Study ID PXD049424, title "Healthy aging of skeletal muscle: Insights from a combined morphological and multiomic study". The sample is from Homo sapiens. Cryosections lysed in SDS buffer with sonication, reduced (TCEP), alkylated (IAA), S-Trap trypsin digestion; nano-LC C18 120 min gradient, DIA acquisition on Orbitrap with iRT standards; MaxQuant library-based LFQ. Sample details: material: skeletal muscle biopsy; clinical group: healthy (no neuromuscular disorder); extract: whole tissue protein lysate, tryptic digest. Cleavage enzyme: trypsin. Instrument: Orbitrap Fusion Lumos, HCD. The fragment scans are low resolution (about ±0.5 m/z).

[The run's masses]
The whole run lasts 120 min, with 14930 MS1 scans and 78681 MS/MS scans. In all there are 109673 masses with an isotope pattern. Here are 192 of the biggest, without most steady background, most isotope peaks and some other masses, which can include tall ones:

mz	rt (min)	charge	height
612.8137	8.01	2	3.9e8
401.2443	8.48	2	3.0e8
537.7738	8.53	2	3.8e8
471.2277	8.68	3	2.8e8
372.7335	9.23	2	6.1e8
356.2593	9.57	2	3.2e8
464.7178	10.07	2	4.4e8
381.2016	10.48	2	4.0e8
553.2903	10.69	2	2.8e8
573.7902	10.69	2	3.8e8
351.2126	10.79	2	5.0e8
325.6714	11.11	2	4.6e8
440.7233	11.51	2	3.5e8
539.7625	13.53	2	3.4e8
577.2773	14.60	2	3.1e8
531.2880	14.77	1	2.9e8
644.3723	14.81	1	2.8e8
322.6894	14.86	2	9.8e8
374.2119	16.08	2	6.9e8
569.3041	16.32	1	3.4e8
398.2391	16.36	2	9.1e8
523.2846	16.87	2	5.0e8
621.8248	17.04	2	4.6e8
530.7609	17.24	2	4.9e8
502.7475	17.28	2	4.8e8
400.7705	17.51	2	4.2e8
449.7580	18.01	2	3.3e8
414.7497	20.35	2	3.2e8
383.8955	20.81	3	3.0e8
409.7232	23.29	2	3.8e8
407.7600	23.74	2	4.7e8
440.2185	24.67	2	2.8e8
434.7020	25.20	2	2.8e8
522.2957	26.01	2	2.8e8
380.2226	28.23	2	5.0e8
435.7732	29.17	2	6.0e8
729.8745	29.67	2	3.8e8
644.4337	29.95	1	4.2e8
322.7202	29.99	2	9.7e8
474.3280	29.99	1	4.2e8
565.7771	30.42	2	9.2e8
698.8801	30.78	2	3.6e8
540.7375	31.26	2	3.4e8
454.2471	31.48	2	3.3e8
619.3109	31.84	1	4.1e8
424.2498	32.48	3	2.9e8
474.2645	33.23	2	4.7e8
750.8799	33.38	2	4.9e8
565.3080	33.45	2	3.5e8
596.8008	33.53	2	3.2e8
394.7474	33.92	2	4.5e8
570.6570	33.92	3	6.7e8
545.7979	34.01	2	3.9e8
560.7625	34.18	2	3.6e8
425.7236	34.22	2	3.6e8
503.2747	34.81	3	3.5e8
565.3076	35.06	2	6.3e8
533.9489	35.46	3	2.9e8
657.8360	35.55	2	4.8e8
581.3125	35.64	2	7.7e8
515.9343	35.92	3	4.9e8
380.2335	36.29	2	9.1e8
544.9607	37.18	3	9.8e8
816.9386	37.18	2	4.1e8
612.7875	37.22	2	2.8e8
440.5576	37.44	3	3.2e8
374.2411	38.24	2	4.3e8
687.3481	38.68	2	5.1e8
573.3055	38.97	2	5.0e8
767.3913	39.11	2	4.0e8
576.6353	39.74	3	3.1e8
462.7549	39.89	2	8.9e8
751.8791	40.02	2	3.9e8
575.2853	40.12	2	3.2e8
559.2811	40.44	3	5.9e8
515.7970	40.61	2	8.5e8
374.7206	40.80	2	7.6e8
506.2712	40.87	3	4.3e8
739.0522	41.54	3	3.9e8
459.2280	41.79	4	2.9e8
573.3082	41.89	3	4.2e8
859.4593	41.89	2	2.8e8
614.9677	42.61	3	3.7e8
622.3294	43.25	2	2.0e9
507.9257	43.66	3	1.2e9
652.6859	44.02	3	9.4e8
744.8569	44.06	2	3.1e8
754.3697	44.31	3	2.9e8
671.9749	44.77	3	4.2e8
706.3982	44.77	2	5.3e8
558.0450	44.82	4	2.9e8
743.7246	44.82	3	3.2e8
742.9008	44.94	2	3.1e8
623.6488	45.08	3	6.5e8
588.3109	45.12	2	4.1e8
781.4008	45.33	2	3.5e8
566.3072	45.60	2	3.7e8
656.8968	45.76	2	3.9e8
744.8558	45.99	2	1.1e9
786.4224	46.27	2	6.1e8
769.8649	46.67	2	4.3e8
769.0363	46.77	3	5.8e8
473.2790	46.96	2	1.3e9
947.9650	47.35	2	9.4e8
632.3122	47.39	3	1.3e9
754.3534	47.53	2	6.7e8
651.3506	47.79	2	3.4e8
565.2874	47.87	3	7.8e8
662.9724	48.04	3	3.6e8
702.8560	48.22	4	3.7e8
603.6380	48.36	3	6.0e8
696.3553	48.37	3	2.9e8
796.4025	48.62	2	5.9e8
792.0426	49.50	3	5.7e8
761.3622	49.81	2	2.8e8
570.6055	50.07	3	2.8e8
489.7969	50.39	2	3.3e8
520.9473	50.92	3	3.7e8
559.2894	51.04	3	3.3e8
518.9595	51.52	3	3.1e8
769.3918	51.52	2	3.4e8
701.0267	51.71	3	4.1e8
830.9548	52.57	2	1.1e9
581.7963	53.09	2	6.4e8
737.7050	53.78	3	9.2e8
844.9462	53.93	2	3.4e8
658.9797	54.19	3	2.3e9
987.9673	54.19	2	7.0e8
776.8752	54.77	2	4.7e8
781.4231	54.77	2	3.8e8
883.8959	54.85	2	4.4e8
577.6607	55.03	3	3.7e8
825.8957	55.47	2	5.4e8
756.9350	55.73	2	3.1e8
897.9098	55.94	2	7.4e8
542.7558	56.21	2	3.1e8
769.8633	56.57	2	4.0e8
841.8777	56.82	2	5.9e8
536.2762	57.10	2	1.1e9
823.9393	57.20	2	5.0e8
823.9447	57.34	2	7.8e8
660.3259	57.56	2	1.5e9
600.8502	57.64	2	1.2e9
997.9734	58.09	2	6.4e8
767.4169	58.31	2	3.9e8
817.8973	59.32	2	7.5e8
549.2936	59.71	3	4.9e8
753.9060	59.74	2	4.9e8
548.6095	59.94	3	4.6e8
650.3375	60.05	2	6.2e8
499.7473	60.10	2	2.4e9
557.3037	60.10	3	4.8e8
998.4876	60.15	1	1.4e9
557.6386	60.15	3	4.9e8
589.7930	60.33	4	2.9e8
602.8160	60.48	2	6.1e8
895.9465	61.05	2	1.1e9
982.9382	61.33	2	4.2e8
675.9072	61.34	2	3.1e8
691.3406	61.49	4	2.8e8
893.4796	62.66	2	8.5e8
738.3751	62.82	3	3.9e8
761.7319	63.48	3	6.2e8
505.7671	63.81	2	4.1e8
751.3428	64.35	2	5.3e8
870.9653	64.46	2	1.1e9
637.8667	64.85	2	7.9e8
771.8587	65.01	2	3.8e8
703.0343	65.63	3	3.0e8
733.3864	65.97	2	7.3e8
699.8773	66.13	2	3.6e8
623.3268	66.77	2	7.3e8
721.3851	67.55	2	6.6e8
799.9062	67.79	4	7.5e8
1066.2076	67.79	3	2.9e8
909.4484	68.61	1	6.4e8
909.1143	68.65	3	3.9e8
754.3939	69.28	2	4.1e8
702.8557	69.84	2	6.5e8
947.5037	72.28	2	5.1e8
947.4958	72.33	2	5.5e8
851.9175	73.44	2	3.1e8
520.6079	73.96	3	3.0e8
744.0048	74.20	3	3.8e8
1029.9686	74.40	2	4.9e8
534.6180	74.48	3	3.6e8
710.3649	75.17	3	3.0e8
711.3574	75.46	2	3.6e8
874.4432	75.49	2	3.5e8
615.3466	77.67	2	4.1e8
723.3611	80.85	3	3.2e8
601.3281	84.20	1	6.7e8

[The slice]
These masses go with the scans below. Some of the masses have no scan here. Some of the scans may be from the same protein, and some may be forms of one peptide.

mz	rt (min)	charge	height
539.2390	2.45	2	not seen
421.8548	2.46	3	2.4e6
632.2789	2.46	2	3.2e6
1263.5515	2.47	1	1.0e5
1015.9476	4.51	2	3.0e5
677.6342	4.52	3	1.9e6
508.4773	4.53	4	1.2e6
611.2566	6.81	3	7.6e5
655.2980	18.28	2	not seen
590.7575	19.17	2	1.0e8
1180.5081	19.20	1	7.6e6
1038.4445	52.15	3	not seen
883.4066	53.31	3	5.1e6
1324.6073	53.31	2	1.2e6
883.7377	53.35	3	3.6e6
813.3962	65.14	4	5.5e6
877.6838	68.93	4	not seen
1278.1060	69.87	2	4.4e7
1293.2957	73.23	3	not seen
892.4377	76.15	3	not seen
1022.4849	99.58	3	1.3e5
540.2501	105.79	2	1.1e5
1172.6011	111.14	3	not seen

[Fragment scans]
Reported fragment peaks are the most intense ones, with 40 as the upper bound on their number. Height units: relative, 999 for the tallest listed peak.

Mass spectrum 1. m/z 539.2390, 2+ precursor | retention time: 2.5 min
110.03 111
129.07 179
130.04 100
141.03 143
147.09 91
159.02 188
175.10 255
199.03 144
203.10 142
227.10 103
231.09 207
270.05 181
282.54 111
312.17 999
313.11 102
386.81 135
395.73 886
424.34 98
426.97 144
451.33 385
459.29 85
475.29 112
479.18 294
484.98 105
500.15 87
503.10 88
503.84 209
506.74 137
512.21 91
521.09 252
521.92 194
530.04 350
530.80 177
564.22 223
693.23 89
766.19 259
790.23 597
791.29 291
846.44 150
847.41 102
Candidates, best first:
1. ASEPEHDHR: 99%
From: Cytochrome c1, heme protein, mitochondrial (CYC1, P08574)
Interpreted peaks: {"y1": 175.10, "y2": 312.17, "y4": 564.22, "y4²⁺": 282.54, "y5": 693.23, "y6": 790.23, "y6²⁺": 395.73, "y8²⁺": 503.84, "b2": 159.02, "b7": 766.19, "y7-H2O²⁺": 451.33, "b2-H2O": 141.03, "b3-H2O": 270.05, "prec-H2O²⁺": 530.04, "Imm-H": 110.03, "y6 13C": 791.29}

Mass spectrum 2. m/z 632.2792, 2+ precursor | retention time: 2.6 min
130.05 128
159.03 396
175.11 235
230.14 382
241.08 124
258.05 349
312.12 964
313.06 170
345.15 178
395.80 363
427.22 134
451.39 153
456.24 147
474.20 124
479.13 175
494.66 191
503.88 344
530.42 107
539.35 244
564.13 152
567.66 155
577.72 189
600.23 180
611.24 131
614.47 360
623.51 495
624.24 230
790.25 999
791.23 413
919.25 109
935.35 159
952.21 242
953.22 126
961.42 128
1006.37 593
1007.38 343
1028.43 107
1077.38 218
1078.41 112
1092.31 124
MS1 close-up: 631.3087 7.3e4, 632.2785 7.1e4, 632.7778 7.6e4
Relative to scan 1, this peptide measures about 186.08 Da heavier. The peaks in common include scan 1's y1, y2, y4, y6, y6²⁺ and y8²⁺. Shifted by that mass: scan 1's b2 to 345.15 (b3 here), b7 to 952.21 (b8 here).
Candidates, best first:
1. WASEPEHDHR: 99%
From: Cytochrome c1, heme protein, mitochondrial (CYC1, P08574)
Interpreted peaks: {"y1": 175.11, "y2": 312.12, "y3": 427.22, "y4": 564.13, "y6": 790.25, "y6²⁺": 395.80, "y7": 919.25, "y8": 1006.37, "y8²⁺": 503.88, "y9": 1077.38, "y9²⁺": 539.35, "b2": 258.05, "b3": 345.15, "b4": 474.20, "b8": 952.21, "y8-H2O²⁺": 494.66, "b2-NH3": 241.08, "b4-H2O": 456.24, "a2": 230.14, "prec-H2O²⁺": 623.51, "prec-NH3²⁺": 624.24, "y6 13C": 791.23, "b8 13C": 953.22, "y8 13C": 1007.38, "y9 13C": 1078.41}

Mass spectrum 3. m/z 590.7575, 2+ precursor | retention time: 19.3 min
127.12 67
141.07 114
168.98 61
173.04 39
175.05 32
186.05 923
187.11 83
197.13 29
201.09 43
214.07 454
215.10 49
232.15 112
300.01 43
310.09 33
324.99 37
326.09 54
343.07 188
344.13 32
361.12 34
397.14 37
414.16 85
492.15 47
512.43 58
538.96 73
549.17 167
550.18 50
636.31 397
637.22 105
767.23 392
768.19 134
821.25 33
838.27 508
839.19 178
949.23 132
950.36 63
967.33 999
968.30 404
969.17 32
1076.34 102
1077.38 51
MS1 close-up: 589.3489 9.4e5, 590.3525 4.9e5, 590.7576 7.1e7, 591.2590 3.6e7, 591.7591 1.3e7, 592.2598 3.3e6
Candidates, best first:
1. NVEAMSGMEGR: 99%
From: Troponin I, slow skeletal muscle (TNNI1, P19237)
Interpreted peaks: {"y1": 175.05, "y2": 232.15, "y3": 361.12, "y4": 492.15, "y5": 549.17, "y6": 636.31, "y7": 767.23, "y8": 838.27, "y9": 967.33, "b2": 214.07, "b3": 343.07, "b4": 414.16, "b9": 949.23, "y8-NH3": 821.25, "b2-NH3": 197.13, "b3-H2O": 324.99, "b3-NH3": 326.09, "b4-NH3": 397.14, "a2": 186.05, "y5 13C": 550.18, "y6 13C": 637.22, "y7 13C": 768.19, "y8 13C": 839.19, "y9 13C": 968.30}

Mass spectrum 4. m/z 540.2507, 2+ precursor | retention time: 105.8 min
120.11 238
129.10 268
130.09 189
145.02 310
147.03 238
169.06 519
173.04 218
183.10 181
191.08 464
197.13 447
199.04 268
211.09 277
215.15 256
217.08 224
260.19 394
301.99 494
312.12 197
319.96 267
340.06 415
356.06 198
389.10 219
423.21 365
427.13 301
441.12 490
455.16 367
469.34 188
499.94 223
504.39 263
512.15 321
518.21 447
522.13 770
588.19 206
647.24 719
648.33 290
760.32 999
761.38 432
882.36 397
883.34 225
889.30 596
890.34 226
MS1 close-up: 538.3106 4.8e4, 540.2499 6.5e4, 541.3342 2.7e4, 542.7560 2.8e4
Candidates, best first:
1. CSELEEELK: 99%
From: Tropomyosin alpha-3 chain (TPM3, P06753)
Interpreted peaks: {"y1": 147.03, "y2": 260.19, "y3": 389.10, "y4": 518.21, "y5": 647.24, "y6": 760.32, "y7": 889.30, "b2": 191.08, "b3": 319.96, "y1-H2O": 129.10, "b2-H2O": 173.04, "b3-H2O": 301.99, "y5 13C": 648.33, "y6 13C": 761.38, "y7 13C": 890.34}

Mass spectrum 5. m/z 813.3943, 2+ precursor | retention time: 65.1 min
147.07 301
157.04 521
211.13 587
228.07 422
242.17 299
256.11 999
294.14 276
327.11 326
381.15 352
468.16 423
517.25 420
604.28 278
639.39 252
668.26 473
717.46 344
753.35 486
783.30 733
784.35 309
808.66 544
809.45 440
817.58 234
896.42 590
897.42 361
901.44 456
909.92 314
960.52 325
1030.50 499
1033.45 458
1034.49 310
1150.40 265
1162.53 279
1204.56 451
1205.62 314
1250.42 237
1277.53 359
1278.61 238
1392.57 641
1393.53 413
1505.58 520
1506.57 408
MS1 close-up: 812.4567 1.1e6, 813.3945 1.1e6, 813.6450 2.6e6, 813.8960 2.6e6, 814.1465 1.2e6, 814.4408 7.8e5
Candidates, best first: none found

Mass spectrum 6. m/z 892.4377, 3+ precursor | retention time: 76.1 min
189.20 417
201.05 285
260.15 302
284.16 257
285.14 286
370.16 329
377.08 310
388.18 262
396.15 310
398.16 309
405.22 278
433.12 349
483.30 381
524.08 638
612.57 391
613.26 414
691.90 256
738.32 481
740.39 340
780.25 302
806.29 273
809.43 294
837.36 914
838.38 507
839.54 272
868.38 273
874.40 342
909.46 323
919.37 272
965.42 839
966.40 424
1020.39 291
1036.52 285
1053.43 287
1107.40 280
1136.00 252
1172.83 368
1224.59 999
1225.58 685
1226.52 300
Candidates, best first:
1. FSC[Carbamidomethyl]EPAGGLTSLTEPPKGPGFGVQAGL selected as M+1: 35%
2. FSC[Carbamidomethyl]EPAGGLTSLTEPPKGPGFGVQ[Deamidated]AGL: 10%
The 1 Da shift has two readings: isotope or deamidation.
From: NADH dehydrogenase [ubiquinone] flavoprotein 2, mitochondrial (NDUFV2, P19404), if the peptide is right
Interpreted peaks (first sequence): {"y2": 189.20, "y3": 260.15, "y4": 388.18, "y13": 1224.59, "y13²⁺": 613.26, "b4": 524.08, "b8": 806.29, "b9": 919.37, "b10": 1020.39, "b11": 1107.40, "y4-H2O": 370.16, "b3-H2O": 377.08, "y13 13C": 1225.58}

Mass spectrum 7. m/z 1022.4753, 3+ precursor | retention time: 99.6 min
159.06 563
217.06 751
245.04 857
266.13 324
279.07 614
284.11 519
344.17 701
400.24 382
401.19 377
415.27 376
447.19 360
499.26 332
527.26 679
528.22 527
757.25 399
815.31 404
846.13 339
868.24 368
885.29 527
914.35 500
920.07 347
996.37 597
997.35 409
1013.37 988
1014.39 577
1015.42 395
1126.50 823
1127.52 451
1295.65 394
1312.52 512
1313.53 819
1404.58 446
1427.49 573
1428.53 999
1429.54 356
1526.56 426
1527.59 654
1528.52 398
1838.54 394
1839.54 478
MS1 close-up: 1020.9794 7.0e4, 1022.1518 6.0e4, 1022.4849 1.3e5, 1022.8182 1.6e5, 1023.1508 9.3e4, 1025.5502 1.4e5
Candidates, best first:
1. YDAPFVFAEVNADVVDWIQ[Deamidated]QDDGSVHK: 45%
2. YDAPFVFAEVN[Deamidated]ADVVDWIQQDDGSVHK: 15%
3. YDAPFVFAEVNADVVDWIQQ[Deamidated]DDGSVHK: 15%
4. YDAPFVFAEVNADVVDWIQQDDGSVHK selected as M+1: 5%
From: Protein-glutamine gamma-glutamyltransferase 2 (TGM2, P21980)
Interpreted peaks (first sequence): {"y2": 284.11, "y5": 527.26, "y7": 757.25, "y8": 885.29, "y9": 1014.39, "y10": 1127.52, "y11": 1313.53, "y12": 1428.53, "y13": 1527.59, "y18²⁺": 1013.37, "b2": 279.07, "b4": 447.19, "y2-H2O": 266.13, "Imm-W": 159.06, "y9 13C": 1015.42, "y12 13C": 1429.54, "y13 13C": 1528.52}

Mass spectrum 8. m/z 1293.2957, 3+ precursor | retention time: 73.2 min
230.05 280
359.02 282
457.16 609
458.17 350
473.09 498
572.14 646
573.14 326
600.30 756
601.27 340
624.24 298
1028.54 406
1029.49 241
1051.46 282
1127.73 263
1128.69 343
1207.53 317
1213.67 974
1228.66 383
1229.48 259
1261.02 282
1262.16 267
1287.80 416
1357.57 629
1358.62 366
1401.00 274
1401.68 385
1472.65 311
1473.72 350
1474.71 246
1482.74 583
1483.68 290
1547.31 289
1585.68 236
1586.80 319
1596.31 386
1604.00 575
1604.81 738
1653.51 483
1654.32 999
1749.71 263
Candidates, best first:
1. DNENVVNEYSSELEKHQ[Deamidated]LYIDETVNSNIPTNLR: 20%
2. DNENVVNEYSSELEKHQLYIDETVNSN[Deamidated]IPTNLR: 15%
3. DNENVVNEYSSELEKHQLYIDETVNSNIPTNLR selected as M+1: 15%
4. DNENVVNEYSSELEKHQLYIDETVN[Deamidated]SNIPTNLR: 10%
From: Fibrinogen beta chain (FGB, P02675), if the peptide is right
Interpreted peaks (first sequence): {"y5": 600.30, "y9": 1028.54, "y10": 1127.73, "y11": 1228.66, "y13": 1472.65, "y14": 1585.68, "y19²⁺": 1128.69, "y24²⁺": 1401.68, "y26²⁺": 1547.31, "y27²⁺": 1604.00, "y28²⁺": 1653.51, "b2": 230.05, "b3": 359.02, "b4": 473.09, "b5": 572.14, "b21²⁺": 1261.02, "b16-H2O³⁺ or b16-NH3³⁺": 624.24, "y12 or y23²⁺": 1357.57, "b25-H2O²⁺ or y25-H2O²⁺": 1473.72, "b25²⁺ or y25²⁺": 1482.74, "b5 13C": 573.14, "y5 13C": 601.27, "y9 13C": 1029.49, "y11 13C": 1229.48}

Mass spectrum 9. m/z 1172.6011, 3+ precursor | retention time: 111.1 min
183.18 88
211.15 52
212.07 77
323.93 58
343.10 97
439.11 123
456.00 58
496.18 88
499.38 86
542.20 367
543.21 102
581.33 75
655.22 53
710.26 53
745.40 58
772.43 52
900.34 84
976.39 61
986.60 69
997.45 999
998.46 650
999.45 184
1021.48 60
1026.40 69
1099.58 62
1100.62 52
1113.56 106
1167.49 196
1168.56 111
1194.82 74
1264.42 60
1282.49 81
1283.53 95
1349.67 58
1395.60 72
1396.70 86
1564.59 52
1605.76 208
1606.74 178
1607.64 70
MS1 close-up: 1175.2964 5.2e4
Candidates, best first:
1. YEASTNELINEELGIAYPIIDGIPNMIPQAAR: 90%
From: Protein preY, mitochondrial (PYURF, Q96I23)
Interpreted peaks: {"y5": 542.20, "y6": 655.22, "y8": 900.34, "y9": 997.45, "y9²⁺": 499.38, "y11": 1167.49, "y12": 1282.49, "y13": 1395.60, "y15": 1605.76, "b9": 1021.48, "b11": 1264.42, "y5 13C": 543.21, "y9 13C": 998.46, "y11 13C": 1168.56, "y15 13C": 1606.74}

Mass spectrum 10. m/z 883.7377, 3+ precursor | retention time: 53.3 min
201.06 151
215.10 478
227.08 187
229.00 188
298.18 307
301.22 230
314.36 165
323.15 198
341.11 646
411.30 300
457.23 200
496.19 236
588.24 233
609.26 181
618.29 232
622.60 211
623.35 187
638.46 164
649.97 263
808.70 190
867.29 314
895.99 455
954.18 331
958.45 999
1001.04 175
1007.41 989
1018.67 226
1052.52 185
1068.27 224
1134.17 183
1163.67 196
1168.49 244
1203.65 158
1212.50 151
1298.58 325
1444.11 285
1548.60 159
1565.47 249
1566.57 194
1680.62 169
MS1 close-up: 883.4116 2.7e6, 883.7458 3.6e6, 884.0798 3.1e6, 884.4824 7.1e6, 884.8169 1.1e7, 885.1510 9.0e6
Candidates, best first:
1. ELAAEVEVQDGPNEDGEMFMRPGK selected as M+1: 80%
2. ELAAEVEVQDGPN[Deamidated]EDGEMFMRPGK: 5%
From: Cytochrome c1, heme protein, mitochondrial (CYC1, P08574)
Interpreted peaks (first sequence): {"y3": 301.22, "y4": 457.23, "y4²⁺": 229.00, "y5": 588.24, "y9": 1052.52, "y17²⁺": 954.18, "y18²⁺": 1018.67, "y19²⁺": 1068.27, "y21²⁺": 1168.49, "y22²⁺": 1203.65, "b3": 314.36, "b5-H2O": 496.19, "a2": 215.10}

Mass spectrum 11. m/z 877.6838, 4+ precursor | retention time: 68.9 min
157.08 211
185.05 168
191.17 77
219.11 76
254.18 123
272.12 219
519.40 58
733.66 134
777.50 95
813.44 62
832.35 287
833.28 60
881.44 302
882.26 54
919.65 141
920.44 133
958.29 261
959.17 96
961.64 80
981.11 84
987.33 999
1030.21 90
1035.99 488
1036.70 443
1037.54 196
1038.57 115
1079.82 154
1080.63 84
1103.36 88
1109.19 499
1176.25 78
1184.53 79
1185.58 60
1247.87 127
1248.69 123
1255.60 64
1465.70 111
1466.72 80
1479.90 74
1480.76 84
Candidates, best first:
1. ALSMFSDDFGSFMRPHSEPLAFPARPGGAGNIK: 90%
From: Heat shock protein beta-7 (HSPB7, Q9UBY9)
Interpreted peaks: {"y11²⁺": 519.40, "y12": 1184.53, "y13": 1255.60, "y15": 1465.70, "y15²⁺": 733.66, "y20²⁺": 1036.70, "y23³⁺": 813.44, "y24²⁺": 1247.87, "y25³⁺": 881.44, "y26³⁺": 919.65, "y28²⁺": 1479.90, "y29³⁺": 1035.99, "y30³⁺": 1079.82, "b2": 185.05, "b3": 272.12, "b3-H2O": 254.18, "a2": 157.08, "y24³⁺ or y17-H2O²⁺": 832.35, "y19²⁺ or y27³⁺": 958.29, "y28-H2O³⁺ or y28-NH3³⁺": 981.11, "y12 13C": 1185.58, "y15 13C": 1466.72}

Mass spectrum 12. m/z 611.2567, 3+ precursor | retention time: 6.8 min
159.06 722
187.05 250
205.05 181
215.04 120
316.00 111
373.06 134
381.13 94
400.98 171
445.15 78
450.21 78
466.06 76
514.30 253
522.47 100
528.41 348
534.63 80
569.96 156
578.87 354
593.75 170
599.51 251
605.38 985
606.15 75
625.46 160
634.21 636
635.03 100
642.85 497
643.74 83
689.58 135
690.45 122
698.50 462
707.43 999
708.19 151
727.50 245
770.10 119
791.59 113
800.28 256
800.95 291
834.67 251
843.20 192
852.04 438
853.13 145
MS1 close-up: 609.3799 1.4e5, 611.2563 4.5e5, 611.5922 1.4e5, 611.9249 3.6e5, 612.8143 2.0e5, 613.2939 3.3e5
Candidates, best first:
1. ECWEQEHEEREAEK: 99%
From: Troponin I, slow skeletal muscle (TNNI1, P19237)
Interpreted peaks: {"y8²⁺": 514.30, "y9²⁺": 578.87, "y10²⁺": 642.85, "y11²⁺": 707.43, "y12²⁺": 800.28, "y13²⁺": 852.04, "y9-H2O²⁺": 569.96, "y11-H2O²⁺": 698.50, "y11-H2O³⁺": 466.06, "b2-H2O": 215.04, "a2": 205.05, "prec-H2O³⁺": 605.38, "Imm-W": 159.06}

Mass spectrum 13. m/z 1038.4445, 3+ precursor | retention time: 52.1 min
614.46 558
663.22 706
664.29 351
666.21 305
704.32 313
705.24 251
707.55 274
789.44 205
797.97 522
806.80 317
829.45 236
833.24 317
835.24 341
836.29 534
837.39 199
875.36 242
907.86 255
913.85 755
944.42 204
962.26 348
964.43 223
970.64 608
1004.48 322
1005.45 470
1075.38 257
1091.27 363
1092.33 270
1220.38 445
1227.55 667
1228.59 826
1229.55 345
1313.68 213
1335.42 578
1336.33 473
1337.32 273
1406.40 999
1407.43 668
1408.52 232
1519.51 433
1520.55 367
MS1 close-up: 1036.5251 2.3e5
Candidates, best first:
1. YRLDDPDEANQNYLADEEEEAEEEAR: 90%
From: Protein ATP1B4 (ATP1B4, Q9UN42)
Interpreted peaks: {"y6": 704.32, "y7": 833.24, "y8": 962.26, "y9": 1091.27, "y10": 1220.38, "y11": 1335.42, "y12": 1406.40, "y13": 1519.51, "b5": 663.22, "b7": 875.36, "b9": 1075.38, "b13²⁺": 797.97, "b5 13C": 664.29, "y9 13C": 1092.33, "y11 13C": 1336.33, "y12 13C": 1407.43, "y13 13C": 1520.55}

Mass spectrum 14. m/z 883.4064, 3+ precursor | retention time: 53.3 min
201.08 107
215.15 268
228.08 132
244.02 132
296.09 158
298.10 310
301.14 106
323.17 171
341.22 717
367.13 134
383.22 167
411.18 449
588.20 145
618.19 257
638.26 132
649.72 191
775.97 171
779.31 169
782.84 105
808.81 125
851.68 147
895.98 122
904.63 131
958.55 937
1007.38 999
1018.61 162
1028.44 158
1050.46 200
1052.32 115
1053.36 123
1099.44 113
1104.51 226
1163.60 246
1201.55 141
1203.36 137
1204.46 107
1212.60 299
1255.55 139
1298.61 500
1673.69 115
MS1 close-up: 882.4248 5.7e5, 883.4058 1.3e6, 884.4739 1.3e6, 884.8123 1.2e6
Candidates, best first:
1. ELAAEVEVQDGPNEDGEMFMRPGK: 90%
From: Cytochrome c1, heme protein, mitochondrial (CYC1, P08574)
Interpreted peaks: {"y3": 301.14, "y5": 588.20, "y9": 1052.32, "y14²⁺": 782.84, "y16²⁺": 904.63, "y18²⁺": 1018.61, "y21³⁺": 779.31, "y22²⁺": 1203.36, "b3-H2O": 296.09, "b4-H2O": 367.13, "a2": 215.15}

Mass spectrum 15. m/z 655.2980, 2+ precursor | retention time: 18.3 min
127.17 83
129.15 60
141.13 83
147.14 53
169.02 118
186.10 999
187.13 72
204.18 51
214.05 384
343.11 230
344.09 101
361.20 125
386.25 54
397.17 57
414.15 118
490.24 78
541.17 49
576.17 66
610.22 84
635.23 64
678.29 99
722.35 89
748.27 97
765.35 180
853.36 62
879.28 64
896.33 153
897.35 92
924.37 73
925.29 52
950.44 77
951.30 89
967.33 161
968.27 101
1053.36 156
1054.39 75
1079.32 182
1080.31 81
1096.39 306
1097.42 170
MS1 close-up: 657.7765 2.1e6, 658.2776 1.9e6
Compared with scan 3, this peptide measures about 129.08 Da heavier. Shared peaks include scan 3's b2, b3 and b4. Moved by the same mass: scan 3's y2 to 361.20 (y3 here), y3 to 490.24 (y4 here), y5 to 678.29 (y6 here), y6 to 765.35 (y7 here), y7 to 896.33 (y8 here).
Candidates, best first:
1. NVEAMSGMEGR[Deamidated]K: 85%
From: Troponin I, slow skeletal muscle (TNNI1, P19237)
Interpreted peaks: {"y1": 147.14, "y3": 361.20, "y4": 490.24, "y6": 678.29, "y7": 765.35, "y8": 896.33, "y9": 967.33, "y10": 1096.39, "b2": 214.05, "b3": 343.11, "b4": 414.15, "y1-H2O": 129.15, "y7-NH3": 748.27, "y8-NH3": 879.28, "y9-NH3": 950.44, "y10-NH3": 1079.32, "b4-NH3": 397.17, "a2": 186.10, "a4": 386.25, "y8 13C": 897.35, "y9 13C": 968.27, "y10-NH3 13C": 1080.31, "y10 13C": 1097.42}

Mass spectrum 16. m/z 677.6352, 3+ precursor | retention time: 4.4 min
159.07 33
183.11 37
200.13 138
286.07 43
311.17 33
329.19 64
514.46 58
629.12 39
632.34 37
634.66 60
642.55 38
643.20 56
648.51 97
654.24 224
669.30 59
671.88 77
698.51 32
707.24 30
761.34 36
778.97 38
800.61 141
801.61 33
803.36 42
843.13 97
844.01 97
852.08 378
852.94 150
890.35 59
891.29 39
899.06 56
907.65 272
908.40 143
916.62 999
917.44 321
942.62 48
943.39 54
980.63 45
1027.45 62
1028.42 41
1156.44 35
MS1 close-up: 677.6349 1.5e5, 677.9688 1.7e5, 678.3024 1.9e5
Relative to scan 12, the neutral mass is about 199.14 Da heavier. Shared peaks include scan 12's y8²⁺, y11²⁺, y12²⁺ and y13²⁺.
Candidates, best first:
1. AKECWEQEHEEREAEK: 99%
From: Troponin I, slow skeletal muscle (TNNI1, P19237)
Interpreted peaks: {"y5": 632.34, "y6": 761.34, "y7": 890.35, "y8": 1027.45, "y8²⁺": 514.46, "y9": 1156.44, "y11²⁺": 707.24, "y12²⁺": 800.61, "y13²⁺": 852.08, "y14²⁺": 916.62, "y15²⁺": 980.63, "y15³⁺": 654.24, "b2": 200.13, "y14-H2O²⁺": 907.65, "b2-NH3": 183.11, "b3-H2O": 311.17, "b13²⁺ or y13-H2O²⁺": 843.13, "prec-H2O³⁺": 671.88, "Imm-W": 159.07, "y7 13C": 891.29, "y8 13C": 1028.42}

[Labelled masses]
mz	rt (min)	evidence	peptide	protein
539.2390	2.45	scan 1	ASEPEHDHR	CYC1
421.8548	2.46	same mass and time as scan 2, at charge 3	WASEPEHDHR	CYC1
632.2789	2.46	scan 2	WASEPEHDHR	CYC1
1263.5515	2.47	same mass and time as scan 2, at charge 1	WASEPEHDHR	CYC1
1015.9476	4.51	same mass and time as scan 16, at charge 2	AKECWEQEHEEREAEK	TNNI1
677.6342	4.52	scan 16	AKECWEQEHEEREAEK	TNNI1
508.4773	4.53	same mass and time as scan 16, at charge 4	AKECWEQEHEEREAEK	TNNI1
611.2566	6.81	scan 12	ECWEQEHEEREAEK	TNNI1
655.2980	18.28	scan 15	NVEAMSGMEGR[Deamidated]K	TNNI1
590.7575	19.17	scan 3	NVEAMSGMEGR	TNNI1
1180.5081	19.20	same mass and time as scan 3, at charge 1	NVEAMSGMEGR	TNNI1
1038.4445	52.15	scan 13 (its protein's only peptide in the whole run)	YRLDDPDEANQNYLADEEEEAEEEAR	ATP1B4 (rests on one peptide)
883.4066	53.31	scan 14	ELAAEVEVQDGPNEDGEMFMRPGK	CYC1
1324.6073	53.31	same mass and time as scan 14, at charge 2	ELAAEVEVQDGPNEDGEMFMRPGK	CYC1
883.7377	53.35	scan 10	ELAAEVEVQDGPNEDGEMFMRPGK selected as M+1 (modification uncertain)	CYC1
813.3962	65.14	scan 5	unassigned	-
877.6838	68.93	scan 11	ALSMFSDDFGSFMRPHSEPLAFPARPGGAGNIK	HSPB7
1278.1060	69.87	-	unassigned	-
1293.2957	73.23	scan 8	DNENVVNEYSSELEKHQ[Deamidated]LYIDETVNSNIPTNLR (only a guess)	FGB, if the peptide is right
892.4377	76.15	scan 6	FSC[Carbamidomethyl]EPAGGLTSLTEPPKGPGFGVQAGL selected as M+1 (only a guess)	NDUFV2, if the peptide is right
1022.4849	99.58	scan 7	YDAPFVFAEVNADVVDWIQ[Deamidated]QDDGSVHK (modification uncertain)	TGM2
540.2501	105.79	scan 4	CSELEEELK	TPM3
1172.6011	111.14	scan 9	YEASTNELINEELGIAYPIIDGIPNMIPQAAR	PYURF

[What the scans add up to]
- Scans 1, 2, 10 and 14: 3 peptides of Cytochrome c1, heme protein, mitochondrial (CYC1, P08574). These scans cover residues 147-170 and 276-285 of its 325 residues.
- Scans 3, 12, 15 and 16: 4 peptides of Troponin I, slow skeletal muscle (TNNI1, P19237). These scans cover residues 26-41 and 164-175 of its 187 residues.